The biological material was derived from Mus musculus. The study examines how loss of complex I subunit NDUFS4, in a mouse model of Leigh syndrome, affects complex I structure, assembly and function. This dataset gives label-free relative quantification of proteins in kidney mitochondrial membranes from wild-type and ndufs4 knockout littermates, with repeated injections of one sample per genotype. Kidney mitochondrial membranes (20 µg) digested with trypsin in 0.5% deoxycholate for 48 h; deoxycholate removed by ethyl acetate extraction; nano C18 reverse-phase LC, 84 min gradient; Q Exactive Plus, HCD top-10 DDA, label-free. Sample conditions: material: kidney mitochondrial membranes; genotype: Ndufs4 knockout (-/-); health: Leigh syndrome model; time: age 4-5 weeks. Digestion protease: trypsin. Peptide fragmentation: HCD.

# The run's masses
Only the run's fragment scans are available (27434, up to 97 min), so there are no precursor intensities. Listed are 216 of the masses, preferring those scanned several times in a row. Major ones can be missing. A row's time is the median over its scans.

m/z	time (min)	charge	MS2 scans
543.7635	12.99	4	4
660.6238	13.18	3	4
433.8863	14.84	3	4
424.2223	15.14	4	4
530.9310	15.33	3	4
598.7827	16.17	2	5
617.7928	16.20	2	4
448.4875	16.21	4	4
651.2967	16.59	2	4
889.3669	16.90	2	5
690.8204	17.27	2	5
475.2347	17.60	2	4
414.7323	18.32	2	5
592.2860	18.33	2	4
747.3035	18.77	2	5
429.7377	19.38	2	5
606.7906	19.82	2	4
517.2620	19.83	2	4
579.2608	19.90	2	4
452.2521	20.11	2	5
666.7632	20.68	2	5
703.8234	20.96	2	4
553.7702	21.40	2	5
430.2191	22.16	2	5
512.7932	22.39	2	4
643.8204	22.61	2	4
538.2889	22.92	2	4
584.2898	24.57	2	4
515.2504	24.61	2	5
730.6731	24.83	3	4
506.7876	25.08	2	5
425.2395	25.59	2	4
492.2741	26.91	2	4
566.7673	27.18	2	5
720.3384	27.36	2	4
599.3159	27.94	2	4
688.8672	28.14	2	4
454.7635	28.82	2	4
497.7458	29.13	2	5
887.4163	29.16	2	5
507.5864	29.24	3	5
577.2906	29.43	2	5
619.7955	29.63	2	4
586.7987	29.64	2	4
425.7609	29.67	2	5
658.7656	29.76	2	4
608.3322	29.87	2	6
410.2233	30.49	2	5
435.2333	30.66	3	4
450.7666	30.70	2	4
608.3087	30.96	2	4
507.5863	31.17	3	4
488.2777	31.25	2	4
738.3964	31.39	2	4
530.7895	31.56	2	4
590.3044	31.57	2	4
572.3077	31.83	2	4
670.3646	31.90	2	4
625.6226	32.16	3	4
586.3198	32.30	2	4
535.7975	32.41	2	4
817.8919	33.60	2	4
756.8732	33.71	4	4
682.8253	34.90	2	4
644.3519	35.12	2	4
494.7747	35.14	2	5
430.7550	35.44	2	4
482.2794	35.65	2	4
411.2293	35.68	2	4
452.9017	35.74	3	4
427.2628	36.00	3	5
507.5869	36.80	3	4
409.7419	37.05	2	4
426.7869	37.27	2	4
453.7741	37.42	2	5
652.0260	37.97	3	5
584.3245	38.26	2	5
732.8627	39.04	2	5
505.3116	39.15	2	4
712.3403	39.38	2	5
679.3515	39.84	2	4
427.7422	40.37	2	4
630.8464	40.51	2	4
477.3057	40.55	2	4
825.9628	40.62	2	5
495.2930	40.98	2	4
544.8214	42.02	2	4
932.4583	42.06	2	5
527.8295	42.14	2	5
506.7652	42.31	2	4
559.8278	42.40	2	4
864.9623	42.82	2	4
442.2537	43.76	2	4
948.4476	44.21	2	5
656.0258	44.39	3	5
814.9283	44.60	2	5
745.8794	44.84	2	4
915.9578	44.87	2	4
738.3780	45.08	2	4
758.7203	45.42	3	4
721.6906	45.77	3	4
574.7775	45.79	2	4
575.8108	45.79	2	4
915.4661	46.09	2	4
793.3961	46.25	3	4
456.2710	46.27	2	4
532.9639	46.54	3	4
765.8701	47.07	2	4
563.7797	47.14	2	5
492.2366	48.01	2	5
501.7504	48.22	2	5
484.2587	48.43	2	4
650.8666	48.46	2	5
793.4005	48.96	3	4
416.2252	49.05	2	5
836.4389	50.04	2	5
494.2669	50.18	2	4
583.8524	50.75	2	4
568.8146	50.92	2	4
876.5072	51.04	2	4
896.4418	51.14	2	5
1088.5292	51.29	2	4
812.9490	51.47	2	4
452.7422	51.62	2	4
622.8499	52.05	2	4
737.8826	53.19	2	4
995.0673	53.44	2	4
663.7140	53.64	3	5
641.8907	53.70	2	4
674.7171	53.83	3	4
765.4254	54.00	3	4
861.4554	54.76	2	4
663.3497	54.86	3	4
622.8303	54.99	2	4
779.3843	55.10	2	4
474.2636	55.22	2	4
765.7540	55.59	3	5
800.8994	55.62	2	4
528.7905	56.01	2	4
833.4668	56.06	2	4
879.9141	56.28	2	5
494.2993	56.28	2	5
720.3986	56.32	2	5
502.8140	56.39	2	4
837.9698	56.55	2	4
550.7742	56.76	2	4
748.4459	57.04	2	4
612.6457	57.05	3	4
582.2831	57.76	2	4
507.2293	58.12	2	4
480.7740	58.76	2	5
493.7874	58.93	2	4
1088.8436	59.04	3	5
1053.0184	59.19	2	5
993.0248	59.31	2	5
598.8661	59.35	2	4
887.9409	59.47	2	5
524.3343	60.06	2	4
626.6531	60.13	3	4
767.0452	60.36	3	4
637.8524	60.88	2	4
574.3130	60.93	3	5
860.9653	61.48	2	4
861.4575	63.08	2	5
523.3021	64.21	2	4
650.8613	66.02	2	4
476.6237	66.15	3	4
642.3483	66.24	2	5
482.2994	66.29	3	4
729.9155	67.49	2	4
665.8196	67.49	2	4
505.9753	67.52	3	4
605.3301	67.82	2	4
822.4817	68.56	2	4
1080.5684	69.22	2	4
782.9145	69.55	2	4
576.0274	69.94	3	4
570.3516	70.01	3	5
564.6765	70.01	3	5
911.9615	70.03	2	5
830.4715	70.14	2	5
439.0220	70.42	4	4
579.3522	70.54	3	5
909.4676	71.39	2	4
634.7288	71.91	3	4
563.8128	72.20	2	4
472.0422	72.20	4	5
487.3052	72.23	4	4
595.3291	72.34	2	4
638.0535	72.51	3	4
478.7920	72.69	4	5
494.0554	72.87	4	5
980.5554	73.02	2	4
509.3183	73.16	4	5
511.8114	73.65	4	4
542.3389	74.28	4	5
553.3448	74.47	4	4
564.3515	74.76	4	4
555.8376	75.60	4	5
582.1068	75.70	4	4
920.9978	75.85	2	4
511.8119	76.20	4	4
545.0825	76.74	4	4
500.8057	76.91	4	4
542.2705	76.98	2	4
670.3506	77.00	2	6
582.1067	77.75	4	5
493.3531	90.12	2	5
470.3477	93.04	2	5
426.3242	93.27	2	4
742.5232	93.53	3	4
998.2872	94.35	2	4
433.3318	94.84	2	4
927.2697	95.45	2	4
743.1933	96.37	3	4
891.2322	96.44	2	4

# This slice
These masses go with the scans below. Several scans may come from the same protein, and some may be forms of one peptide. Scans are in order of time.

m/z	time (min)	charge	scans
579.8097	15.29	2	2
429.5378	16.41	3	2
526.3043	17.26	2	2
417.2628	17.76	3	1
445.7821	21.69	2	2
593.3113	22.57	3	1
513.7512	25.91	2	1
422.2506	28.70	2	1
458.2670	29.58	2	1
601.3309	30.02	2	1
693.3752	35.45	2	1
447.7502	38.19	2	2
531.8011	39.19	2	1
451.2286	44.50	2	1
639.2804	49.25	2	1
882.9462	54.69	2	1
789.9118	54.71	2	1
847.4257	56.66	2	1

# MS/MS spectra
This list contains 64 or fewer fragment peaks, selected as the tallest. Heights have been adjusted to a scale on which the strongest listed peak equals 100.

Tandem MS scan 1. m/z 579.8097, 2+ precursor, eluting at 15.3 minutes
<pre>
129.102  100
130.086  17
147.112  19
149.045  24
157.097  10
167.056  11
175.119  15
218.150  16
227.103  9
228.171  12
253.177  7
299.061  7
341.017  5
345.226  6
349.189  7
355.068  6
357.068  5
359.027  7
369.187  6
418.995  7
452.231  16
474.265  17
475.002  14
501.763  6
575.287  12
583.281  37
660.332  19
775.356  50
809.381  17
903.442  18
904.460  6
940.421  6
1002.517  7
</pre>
First choice: GVVKDADEAVR (confidence 0.99)
From: Propionyl-CoA carboxylase alpha chain, mitochondrial (Pcca, Q91ZA3)
Marked peaks: 175.119 -> y1, 345.226 -> y3, 474.265 -> y4, 660.332 -> y6, 775.356 -> y7, 903.442 -> y8, 452.231 -> y8(2+), 1002.517 -> y9, 501.763 -> y9(2+), 157.097 -> b2, 129.102 -> a2, 228.171 -> a3

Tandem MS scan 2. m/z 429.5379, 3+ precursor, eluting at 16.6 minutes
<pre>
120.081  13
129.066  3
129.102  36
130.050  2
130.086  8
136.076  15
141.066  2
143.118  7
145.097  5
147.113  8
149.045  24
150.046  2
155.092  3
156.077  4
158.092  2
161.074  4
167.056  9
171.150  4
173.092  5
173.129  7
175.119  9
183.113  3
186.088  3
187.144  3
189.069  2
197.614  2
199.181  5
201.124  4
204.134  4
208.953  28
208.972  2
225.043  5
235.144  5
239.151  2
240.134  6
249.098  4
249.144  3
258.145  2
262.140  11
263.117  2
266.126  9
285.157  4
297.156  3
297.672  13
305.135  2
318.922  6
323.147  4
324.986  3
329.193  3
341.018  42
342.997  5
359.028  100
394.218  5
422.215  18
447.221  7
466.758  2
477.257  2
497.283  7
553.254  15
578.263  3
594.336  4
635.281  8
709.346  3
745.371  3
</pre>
First choice: HQGVMVGMGQKD (confidence 0.99)
From: Actin, cytoplasmic 2 (Actg1, P63260) (or a close relative)
Marked peaks: 262.140 -> y2, 447.221 -> y4, 578.263 -> y5, 635.281 -> y6, 266.126 -> b2, 323.147 -> b3, 422.215 -> b4, 553.254 -> b5, 709.346 -> b7, 249.098 -> b2-17, 305.135 -> b3-18, 394.218 -> a4

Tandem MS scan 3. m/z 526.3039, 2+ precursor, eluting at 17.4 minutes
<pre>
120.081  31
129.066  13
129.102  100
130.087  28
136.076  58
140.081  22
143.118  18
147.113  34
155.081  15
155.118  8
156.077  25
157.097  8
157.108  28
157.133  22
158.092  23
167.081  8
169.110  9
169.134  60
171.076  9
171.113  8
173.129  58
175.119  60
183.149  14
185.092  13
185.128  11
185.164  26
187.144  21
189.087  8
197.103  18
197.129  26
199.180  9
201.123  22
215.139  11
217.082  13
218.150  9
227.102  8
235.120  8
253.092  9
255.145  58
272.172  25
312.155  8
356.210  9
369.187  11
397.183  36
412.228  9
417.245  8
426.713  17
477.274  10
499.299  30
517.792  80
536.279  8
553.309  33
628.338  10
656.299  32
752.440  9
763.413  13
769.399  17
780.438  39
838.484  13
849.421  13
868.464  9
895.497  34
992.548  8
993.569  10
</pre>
First choice: RGPIEINPR (confidence 0.99)
From: Quinone oxidoreductase (Cryz, P47199)
Marked peaks: 175.119 -> y1, 272.172 -> y2, 499.299 -> y4, 628.338 -> y5, 838.484 -> y7, 895.497 -> y8, 553.309 -> b5, 780.438 -> b7, 157.108 -> y1-18, 158.092 -> y1-17, 255.145 -> y2-17, 369.187 -> y3-17, 197.103 -> b2-17, 536.279 -> b5-17, 763.413 -> b7-17, 752.440 -> a7, 517.792 -> parent-17(2+)

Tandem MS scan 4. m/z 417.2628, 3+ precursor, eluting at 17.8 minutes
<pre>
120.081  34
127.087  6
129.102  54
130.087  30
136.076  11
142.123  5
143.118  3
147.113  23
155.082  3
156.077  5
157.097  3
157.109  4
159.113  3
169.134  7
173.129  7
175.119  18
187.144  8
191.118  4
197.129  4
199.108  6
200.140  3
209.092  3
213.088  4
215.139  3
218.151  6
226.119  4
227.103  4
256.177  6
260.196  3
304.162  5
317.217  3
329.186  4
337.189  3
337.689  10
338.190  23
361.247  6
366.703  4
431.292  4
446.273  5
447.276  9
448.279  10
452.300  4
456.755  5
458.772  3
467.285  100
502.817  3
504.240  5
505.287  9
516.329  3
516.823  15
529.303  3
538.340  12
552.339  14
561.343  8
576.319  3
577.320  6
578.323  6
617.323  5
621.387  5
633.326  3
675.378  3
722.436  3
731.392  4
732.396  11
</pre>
First choice: RVPVIRPDVAK (confidence 0.99)
From: Propionyl-CoA carboxylase alpha chain, mitochondrial (Pcca, Q91ZA3)
Marked peaks: 147.113 -> y1, 218.151 -> y2, 317.217 -> y3, 159.113 -> y3(2+), 529.303 -> y5, 256.177 -> b2, 452.300 -> b4, 361.247 -> b6(2+), 467.285 -> b8(2+), 516.823 -> b9(2+), 552.339 -> b10(2+), 129.102 -> y1-18, 130.087 -> y1-17, 200.140 -> y2-18, 538.340 -> y10-18(2+), 120.081 -> b2-17(2+), 458.772 -> b8-17(2+), 169.134 -> int(VP-28), 197.129 -> int(VP), 213.088 -> int(PD)

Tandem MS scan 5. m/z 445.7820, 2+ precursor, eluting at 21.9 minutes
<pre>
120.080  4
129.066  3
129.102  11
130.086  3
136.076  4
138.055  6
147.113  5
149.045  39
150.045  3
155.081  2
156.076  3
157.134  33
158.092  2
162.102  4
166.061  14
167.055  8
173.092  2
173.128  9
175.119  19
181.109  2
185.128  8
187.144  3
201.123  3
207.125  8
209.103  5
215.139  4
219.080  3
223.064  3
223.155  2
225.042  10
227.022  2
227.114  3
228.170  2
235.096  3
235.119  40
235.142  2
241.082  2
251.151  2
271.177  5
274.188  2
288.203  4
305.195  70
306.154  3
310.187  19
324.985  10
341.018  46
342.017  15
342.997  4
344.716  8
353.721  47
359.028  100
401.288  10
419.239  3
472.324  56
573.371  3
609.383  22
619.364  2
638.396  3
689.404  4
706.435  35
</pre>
First choice: ALPHAILR (confidence 0.99)
From: Actin, cytoplasmic 2 (Actg1, P63260) (or a close relative)
Marked peaks: 175.119 -> y1, 288.203 -> y2, 401.288 -> y3, 472.324 -> y4, 609.383 -> y5, 305.195 -> y5(2+), 706.435 -> y6, 353.721 -> y6(2+), 185.128 -> b2, 419.239 -> b4, 158.092 -> y1-17, 271.177 -> y2-17, 689.404 -> y6-17, 157.134 -> a2, 181.109 -> int(HA-28), 207.125 -> int(PH-28), 209.103 -> int(HA), 235.119 -> int(PH), 306.154 -> int(PHA)

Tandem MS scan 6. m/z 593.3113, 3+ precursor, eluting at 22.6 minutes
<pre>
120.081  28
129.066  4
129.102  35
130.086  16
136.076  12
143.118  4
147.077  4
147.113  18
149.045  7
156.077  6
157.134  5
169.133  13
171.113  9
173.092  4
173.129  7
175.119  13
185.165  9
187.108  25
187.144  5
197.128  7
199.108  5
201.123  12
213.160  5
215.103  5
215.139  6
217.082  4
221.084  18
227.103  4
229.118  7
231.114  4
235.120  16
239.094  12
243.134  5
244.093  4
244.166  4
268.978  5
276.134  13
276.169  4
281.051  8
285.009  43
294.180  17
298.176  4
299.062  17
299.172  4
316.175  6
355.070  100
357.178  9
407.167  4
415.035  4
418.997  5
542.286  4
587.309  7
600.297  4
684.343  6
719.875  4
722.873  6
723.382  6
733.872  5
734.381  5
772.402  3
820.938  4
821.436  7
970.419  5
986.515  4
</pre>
First choice: HPVTSEPSRPEPAVFK (confidence 0.70)
From: Thiosulfate sulfurtransferase (Tst, P52196), if the peptide is right
Marked peaks: 147.113 -> y1, 294.180 -> y2, 197.128 -> y3(2+), 722.873 -> y13(2+), 772.402 -> y14(2+), 820.938 -> y15(2+), 235.120 -> b2, 129.102 -> y1-18, 130.086 -> y1-17, 276.169 -> y2-18, 316.175 -> b3-18, 600.297 -> b11-18(2+), 684.343 -> b13-18(2+), 733.872 -> b14-18(2+), 587.309 -> parent-18(3+), 298.176 -> int(PVT), 120.081 -> F immonium, 821.436 -> y15(2+)+i

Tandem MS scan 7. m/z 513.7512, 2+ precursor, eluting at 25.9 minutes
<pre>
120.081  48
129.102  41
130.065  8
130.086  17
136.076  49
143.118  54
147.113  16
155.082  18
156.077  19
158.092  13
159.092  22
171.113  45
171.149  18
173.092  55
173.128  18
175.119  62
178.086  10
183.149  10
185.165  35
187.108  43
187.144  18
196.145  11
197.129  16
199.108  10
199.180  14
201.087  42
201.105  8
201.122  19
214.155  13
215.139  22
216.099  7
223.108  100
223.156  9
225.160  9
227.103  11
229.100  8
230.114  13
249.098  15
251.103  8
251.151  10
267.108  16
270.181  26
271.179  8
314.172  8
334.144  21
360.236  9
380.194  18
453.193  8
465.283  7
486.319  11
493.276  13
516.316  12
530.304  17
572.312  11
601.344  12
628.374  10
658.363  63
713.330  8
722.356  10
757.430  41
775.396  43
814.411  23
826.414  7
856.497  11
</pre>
First choice: AELIEHPMS (confidence 0.30)
From: Glutathione hydrolase 1 proenzyme (Ggt1, Q60928), if the peptide is right
Marked peaks: 334.144 -> y3, 713.330 -> y6, 826.414 -> y7, 201.087 -> b2, 314.172 -> b3, 453.193 -> y4-18, 227.103 -> y4-18(2+), 173.092 -> a2

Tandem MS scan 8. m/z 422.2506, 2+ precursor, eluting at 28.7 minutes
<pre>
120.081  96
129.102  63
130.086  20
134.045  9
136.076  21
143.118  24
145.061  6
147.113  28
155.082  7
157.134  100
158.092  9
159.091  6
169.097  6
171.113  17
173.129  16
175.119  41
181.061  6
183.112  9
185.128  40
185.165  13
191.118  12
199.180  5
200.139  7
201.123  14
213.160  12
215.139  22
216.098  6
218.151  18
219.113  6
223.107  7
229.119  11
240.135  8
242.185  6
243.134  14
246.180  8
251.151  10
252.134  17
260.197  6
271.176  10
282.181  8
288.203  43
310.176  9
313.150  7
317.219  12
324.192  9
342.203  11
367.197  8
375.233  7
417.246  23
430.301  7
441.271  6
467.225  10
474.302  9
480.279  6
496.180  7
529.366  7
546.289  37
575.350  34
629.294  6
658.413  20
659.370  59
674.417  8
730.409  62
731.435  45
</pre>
First choice: IAIEEIR (confidence 0.98)
From: Acyl-CoA dehydrogenase family member 11 (Acad11, Q80XL6) (or a close relative)
Marked peaks: 175.119 -> y1, 288.203 -> y2, 417.246 -> y3, 546.289 -> y4, 659.370 -> y5, 730.409 -> y6, 185.128 -> b2, 158.092 -> y1-17, 271.176 -> y2-17, 157.134 -> a2

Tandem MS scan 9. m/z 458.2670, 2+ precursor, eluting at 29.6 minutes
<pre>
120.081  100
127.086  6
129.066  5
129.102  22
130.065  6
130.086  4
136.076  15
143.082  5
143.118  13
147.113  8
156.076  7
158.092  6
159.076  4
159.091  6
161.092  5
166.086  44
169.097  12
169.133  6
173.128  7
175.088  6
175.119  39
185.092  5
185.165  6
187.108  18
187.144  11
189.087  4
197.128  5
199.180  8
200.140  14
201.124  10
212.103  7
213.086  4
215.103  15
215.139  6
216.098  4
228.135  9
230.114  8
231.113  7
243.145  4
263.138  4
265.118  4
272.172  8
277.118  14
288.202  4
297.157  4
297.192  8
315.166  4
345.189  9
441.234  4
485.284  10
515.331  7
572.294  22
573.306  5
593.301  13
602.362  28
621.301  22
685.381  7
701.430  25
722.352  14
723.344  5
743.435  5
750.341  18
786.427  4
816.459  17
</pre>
First choice: VDVSQVIR (confidence 0.99)
From: Glutathione hydrolase 1 proenzyme (Ggt1, Q60928)
Marked peaks: 175.119 -> y1, 288.202 -> y2, 515.331 -> y4, 602.362 -> y5, 701.430 -> y6, 816.459 -> y7, 215.103 -> b2, 158.092 -> y1-17, 187.108 -> a2, 297.157 -> int(VSQ-18), 315.166 -> int(VSQ)

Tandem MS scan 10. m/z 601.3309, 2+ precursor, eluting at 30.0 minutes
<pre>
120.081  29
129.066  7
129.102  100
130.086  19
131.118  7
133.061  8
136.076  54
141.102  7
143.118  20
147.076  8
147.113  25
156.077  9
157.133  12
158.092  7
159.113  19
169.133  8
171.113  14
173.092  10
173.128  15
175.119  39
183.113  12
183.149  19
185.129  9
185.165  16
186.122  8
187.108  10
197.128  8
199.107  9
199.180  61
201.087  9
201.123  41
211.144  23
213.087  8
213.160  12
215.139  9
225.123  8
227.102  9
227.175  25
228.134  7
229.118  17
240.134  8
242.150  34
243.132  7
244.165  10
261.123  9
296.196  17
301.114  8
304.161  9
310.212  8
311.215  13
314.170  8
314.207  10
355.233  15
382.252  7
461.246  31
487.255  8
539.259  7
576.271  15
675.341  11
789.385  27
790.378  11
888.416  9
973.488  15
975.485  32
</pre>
First choice: LLSVNVDGTQR (confidence 0.99)
From: Propionyl-CoA carboxylase alpha chain, mitochondrial (Pcca, Q91ZA3)
Marked peaks: 175.119 -> y1, 461.246 -> y4, 576.271 -> y5, 675.341 -> y6, 789.385 -> y7, 975.485 -> y9, 227.175 -> b2, 314.207 -> b3, 158.092 -> y1-17, 296.196 -> b3-18, 199.180 -> a2

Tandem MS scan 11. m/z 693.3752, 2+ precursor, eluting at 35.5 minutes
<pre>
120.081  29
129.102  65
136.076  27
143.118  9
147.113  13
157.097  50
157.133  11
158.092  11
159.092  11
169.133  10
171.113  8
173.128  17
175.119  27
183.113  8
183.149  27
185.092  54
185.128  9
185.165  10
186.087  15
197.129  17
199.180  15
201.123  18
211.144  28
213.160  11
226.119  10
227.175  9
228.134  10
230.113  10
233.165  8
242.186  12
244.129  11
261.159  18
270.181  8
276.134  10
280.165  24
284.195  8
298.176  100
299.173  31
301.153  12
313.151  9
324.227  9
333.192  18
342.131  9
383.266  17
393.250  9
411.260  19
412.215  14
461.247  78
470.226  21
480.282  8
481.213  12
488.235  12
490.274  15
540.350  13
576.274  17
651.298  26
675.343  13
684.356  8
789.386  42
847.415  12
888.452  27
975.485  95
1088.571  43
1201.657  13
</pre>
Compared with scan 10, the neutral mass is about 184.09 Da heavier. Shared peaks include that scan's y1, y4, y5, y6, y7 and y9. Moved by the same mass: scan 10's b2 to 411.260 (b4 here).
First choice: SPLLSVNVDGTQR (confidence 0.99)
From: Propionyl-CoA carboxylase alpha chain, mitochondrial (Pcca, Q91ZA3)
Marked peaks: 175.119 -> y1, 461.247 -> y4, 576.274 -> y5, 675.343 -> y6, 789.386 -> y7, 888.452 -> y8, 975.485 -> y9, 1088.571 -> y10, 1201.657 -> y11, 185.092 -> b2, 298.176 -> b3, 411.260 -> b4, 158.092 -> y1-17, 280.165 -> b3-18, 393.250 -> b4-18, 480.282 -> b5-18, 157.097 -> a2, 270.181 -> a3, 383.266 -> a4, 173.128 -> int(LS-28), 183.113 -> int(LS-18), 183.149 -> int(PL-28), 199.180 -> int(LL-28), 201.123 -> int(LS), 211.144 -> int(PL), 227.175 -> int(LL), 230.113 -> int(TQ), 301.153 -> int(SVN), 324.227 -> int(PLL)

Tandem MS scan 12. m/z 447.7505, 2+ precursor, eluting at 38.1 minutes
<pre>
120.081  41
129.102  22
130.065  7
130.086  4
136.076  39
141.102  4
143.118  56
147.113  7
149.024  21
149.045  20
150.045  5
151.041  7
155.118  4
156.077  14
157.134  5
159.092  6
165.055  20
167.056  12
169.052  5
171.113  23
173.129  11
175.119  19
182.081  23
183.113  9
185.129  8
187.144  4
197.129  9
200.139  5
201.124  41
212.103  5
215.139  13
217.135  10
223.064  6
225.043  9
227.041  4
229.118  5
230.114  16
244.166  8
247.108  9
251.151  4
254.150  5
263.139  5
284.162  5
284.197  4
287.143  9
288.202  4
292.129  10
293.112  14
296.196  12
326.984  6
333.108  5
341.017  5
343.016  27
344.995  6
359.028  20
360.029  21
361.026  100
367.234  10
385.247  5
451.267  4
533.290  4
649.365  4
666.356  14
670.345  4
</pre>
First choice: AVLTVTQY (confidence 0.50)
From: Acyl-CoA dehydrogenase family member 11 (Acad11, Q80XL6), if the peptide is right
Marked peaks: 182.081 -> y1, 171.113 -> b2, 284.197 -> b3, 385.247 -> b4, 292.129 -> y2-18, 293.112 -> y2-17, 367.234 -> b4-18, 143.118 -> a2, 136.076 -> Y immonium

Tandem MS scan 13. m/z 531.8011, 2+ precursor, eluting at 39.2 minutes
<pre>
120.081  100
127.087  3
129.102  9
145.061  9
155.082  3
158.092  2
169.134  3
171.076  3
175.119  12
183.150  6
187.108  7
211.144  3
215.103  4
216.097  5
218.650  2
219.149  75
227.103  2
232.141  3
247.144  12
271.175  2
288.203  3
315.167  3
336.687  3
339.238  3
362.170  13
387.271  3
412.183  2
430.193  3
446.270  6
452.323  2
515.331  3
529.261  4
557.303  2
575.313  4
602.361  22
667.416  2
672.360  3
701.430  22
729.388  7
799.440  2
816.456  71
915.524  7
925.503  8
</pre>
Against scan 9, the neutral mass is about 147.07 Da heavier. The peaks in common include scan 9's y1, y2, y4, y5, y6 and y7. Shifted by that mass: scan 9's b2 to 362.170 (b3 here).
First choice: FVDVSQVIR (confidence 0.99)
From: Glutathione hydrolase 1 proenzyme (Ggt1, Q60928)
Marked peaks: 175.119 -> y1, 288.203 -> y2, 387.271 -> y3, 515.331 -> y4, 602.361 -> y5, 701.430 -> y6, 816.456 -> y7, 915.524 -> y8, 247.144 -> b2, 362.170 -> b3, 158.092 -> y1-17, 271.175 -> y2-17, 219.149 -> a2, 187.108 -> int(VS), 215.103 -> int(VD), 216.097 -> int(SQ), 315.167 -> int(VSQ), 430.193 -> int(DVSQ), 120.081 -> F immonium

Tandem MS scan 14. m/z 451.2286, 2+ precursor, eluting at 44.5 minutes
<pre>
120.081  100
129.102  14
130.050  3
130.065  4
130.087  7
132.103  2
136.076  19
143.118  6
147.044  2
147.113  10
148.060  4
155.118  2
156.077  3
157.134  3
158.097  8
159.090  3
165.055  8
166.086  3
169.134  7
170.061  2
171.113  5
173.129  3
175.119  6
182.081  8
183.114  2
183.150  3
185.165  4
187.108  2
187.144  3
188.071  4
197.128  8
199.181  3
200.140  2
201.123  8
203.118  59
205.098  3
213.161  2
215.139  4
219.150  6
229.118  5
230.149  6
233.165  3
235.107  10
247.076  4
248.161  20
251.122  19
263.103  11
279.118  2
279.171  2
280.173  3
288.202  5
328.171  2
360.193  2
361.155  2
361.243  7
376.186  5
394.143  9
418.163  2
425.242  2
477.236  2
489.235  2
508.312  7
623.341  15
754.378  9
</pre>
First choice: FMDFLTK (confidence 0.99)
From: Thiosulfate sulfurtransferase (Tst, P52196)
Marked peaks: 147.113 -> y1, 248.161 -> y2, 361.243 -> y3, 508.312 -> y4, 623.341 -> y5, 754.378 -> y6, 279.118 -> b2, 394.143 -> b3, 129.102 -> y1-18, 130.087 -> y1-17, 230.149 -> y2-18, 251.122 -> a2, 187.144 -> int(LT-28), 197.128 -> int(LT-18), 215.139 -> int(LT), 235.107 -> int(DF-28), 247.076 -> int(MD), 263.103 -> int(DF), 376.186 -> int(DFL), 477.236 -> int(DFLT), 120.081 -> F immonium

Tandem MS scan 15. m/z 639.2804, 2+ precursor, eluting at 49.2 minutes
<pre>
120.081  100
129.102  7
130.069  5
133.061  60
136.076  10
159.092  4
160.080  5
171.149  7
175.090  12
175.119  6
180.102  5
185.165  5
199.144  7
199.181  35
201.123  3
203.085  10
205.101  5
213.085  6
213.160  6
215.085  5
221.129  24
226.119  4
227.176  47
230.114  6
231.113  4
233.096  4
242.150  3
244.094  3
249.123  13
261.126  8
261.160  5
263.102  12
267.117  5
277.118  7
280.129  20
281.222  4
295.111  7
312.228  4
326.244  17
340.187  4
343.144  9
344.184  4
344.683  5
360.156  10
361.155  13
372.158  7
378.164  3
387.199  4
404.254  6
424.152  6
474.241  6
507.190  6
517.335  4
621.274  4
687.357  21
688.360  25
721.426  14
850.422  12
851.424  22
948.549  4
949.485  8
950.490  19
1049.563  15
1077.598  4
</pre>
First choice: MTQIM(ox)FETFN (confidence 0.99)
From: Actin, cytoplasmic 2 (Actg1, P63260) (or a close relative)
Marked peaks: 133.061 -> y1, 280.129 -> y2, 233.096 -> b2, 361.155 -> b3, 474.241 -> b4, 621.274 -> b5, 263.102 -> y2-17, 215.085 -> b2-18, 343.144 -> b3-18, 205.101 -> a2, 360.156 -> int(FET-18), 378.164 -> int(FET), 424.152 -> int(M(ox)FE), 120.081 -> F immonium

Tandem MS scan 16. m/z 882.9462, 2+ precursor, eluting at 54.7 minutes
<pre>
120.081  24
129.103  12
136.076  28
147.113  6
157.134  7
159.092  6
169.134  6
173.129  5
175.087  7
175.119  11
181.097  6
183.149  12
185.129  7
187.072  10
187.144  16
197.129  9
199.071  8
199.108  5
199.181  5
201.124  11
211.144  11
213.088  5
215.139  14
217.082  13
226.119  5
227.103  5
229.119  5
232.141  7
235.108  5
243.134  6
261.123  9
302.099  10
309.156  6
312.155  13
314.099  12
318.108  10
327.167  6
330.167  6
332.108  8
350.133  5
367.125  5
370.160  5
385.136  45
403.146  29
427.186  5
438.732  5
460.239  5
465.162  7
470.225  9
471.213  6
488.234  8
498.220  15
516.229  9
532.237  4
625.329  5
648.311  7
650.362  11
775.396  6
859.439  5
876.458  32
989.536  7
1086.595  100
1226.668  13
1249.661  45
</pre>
First choice: ADDTIYPLPETLNFR (confidence 0.99)
From: Quinone oxidoreductase (Cryz, P47199)
Marked peaks: 175.119 -> y1, 650.362 -> y5, 876.458 -> y7, 438.732 -> y7(2+), 989.536 -> y8, 1086.595 -> y9, 1249.661 -> y10, 625.329 -> y10(2+), 187.072 -> b2, 302.099 -> b3, 403.146 -> b4, 516.229 -> b5, 859.439 -> y7-17, 385.136 -> b4-18, 498.220 -> b5-18, 488.234 -> a5, 183.149 -> int(PL-28), 187.144 -> int(TI-28), 197.129 -> int(TI-18), 199.071 -> int(DT-18), 199.108 -> int(PE-28), 211.144 -> int(PL), 215.139 -> int(TI), 217.082 -> int(DT), 227.103 -> int(PE), 261.123 -> int(YP), 312.155 -> int(DTI-18), 314.099 -> int(DDT-18), 330.167 -> int(DTI), 332.108 -> int(DDT), 120.081 -> F immonium, 136.076 -> Y immonium

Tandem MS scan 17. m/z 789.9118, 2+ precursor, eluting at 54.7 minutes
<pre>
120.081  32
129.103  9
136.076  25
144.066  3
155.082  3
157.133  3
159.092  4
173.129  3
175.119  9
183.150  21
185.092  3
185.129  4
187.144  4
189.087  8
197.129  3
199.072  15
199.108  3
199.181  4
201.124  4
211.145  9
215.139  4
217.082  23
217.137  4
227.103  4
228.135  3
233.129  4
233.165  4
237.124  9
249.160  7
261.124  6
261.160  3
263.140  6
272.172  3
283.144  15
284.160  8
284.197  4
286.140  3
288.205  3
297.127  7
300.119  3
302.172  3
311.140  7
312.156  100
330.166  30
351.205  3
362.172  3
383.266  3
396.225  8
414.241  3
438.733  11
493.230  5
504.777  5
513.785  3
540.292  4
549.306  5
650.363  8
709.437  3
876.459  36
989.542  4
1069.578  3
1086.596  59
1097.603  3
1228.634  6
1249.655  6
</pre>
Against scan 16, the neutral mass is about 186.07 Da lighter. The peaks in common include scan 16's y1, y5, y7, y7(2+), y8, y9 and y10. Moved by the same mass: that scan's b4 to 217.082 (b2 here), b5 to 330.166 (b3 here).
First choice: DTIYPLPETLNFR (confidence 0.99)
From: Quinone oxidoreductase (Cryz, P47199)
Marked peaks: 175.119 -> y1, 650.363 -> y5, 876.459 -> y7, 438.733 -> y7(2+), 989.542 -> y8, 1086.596 -> y9, 1249.655 -> y10, 217.082 -> b2, 330.166 -> b3, 493.230 -> b4, 1069.578 -> y9-17, 199.072 -> b2-18, 312.156 -> b3-18, 189.087 -> a2, 302.172 -> a3, 183.150 -> int(PL-28), 187.144 -> int(TI-28), 197.129 -> int(TI-18), 199.108 -> int(PE-28), 211.145 -> int(PL), 215.139 -> int(TI), 227.103 -> int(PE), 228.135 -> int(LN), 233.129 -> int(YP-28), 261.124 -> int(YP), 120.081 -> F immonium, 136.076 -> Y immonium

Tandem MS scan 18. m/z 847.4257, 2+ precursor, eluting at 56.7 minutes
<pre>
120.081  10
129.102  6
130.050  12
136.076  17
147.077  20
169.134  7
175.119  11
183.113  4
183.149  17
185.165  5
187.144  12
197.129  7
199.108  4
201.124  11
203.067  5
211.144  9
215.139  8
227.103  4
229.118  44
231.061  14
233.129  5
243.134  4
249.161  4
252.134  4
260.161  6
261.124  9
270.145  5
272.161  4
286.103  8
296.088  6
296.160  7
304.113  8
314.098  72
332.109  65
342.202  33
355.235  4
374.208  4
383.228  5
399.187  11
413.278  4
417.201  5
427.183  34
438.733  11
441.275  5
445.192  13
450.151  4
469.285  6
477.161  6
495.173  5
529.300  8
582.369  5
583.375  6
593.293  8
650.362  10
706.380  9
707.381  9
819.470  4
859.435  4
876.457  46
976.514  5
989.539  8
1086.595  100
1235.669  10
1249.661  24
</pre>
Compared with scan 16, the neutral mass is about 71.04 Da lighter. The peaks in common include that scan's y1, y5, y7, y7(2+), y8, y9 and y10. Moved by the same mass: scan 16's b3 to 231.061 (b2 here), b4 to 332.109 (b3 here), b5 to 445.192 (b4 here).
First choice: DDTIYPLPETLNFR (confidence 0.99)
From: Quinone oxidoreductase (Cryz, P47199)
Marked peaks: 175.119 -> y1, 650.362 -> y5, 876.457 -> y7, 438.733 -> y7(2+), 989.539 -> y8, 1086.595 -> y9, 1249.661 -> y10, 231.061 -> b2, 332.109 -> b3, 445.192 -> b4, 859.435 -> y7-17, 314.098 -> b3-18, 427.183 -> b4-18, 203.067 -> a2, 304.113 -> a3, 417.201 -> a4, 183.149 -> int(PL-28), 187.144 -> int(TI-28), 197.129 -> int(TI-18), 199.108 -> int(PE-28), 211.144 -> int(PL), 215.139 -> int(TI), 227.103 -> int(PE), 233.129 -> int(YP-28), 261.124 -> int(YP), 374.208 -> int(IYP), 120.081 -> F immonium, 136.076 -> Y immonium

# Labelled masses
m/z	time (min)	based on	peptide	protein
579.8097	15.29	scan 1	GVVKDADEAVR	Pcca
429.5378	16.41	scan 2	HQGVMVGMGQKD	Actg1 (or a close relative)
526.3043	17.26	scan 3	RGPIEINPR	Cryz
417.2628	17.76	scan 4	RVPVIRPDVAK	Pcca
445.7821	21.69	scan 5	ALPHAILR	Actg1 (or a close relative)
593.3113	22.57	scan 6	HPVTSEPSRPEPAVFK (uncertain)	Tst, if the peptide is right
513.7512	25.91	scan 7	AELIEHPMS (only a guess)	Ggt1, if the peptide is right
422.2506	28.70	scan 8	IAIEEIR	Acad11 (or a close relative)
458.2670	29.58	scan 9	VDVSQVIR	Ggt1
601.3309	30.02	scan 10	LLSVNVDGTQR	Pcca
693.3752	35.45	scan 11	SPLLSVNVDGTQR	Pcca
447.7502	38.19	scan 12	AVLTVTQY (only a guess)	Acad11, if the peptide is right
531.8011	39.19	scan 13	FVDVSQVIR	Ggt1
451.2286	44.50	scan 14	FMDFLTK	Tst
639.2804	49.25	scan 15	MTQIM(ox)FETFN	Actg1 (or a close relative)
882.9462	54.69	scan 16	ADDTIYPLPETLNFR	Cryz
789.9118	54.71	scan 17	DTIYPLPETLNFR	Cryz
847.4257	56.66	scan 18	DDTIYPLPETLNFR	Cryz

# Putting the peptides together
- Scans 1, 4, 10 and 11: 4 peptides of Propionyl-CoA carboxylase alpha chain, mitochondrial (Pcca, Q91ZA3). These scans cover residues 193-203, 544-554 and 596-608 of its 724 residues.
- Scans 2, 5 and 15: 3 peptides of Actin, cytoplasmic 2 (Actg1, P63260). These scans cover residues 40-51, 119-128 and 170-177 of its 375 residues. Each could also come from a close relative.
- Scans 3, 16, 17 and 18: 4 peptides of Quinone oxidoreductase (Cryz, P47199). These scans cover residues 110-124 and 251-259 of its 331 residues.
- Scans 9 and 13: 2 peptides of Glutathione hydrolase 1 proenzyme (Ggt1, Q60928). These scans cover residues 334-342 of its 568 residues. Scan 7 may belong here too.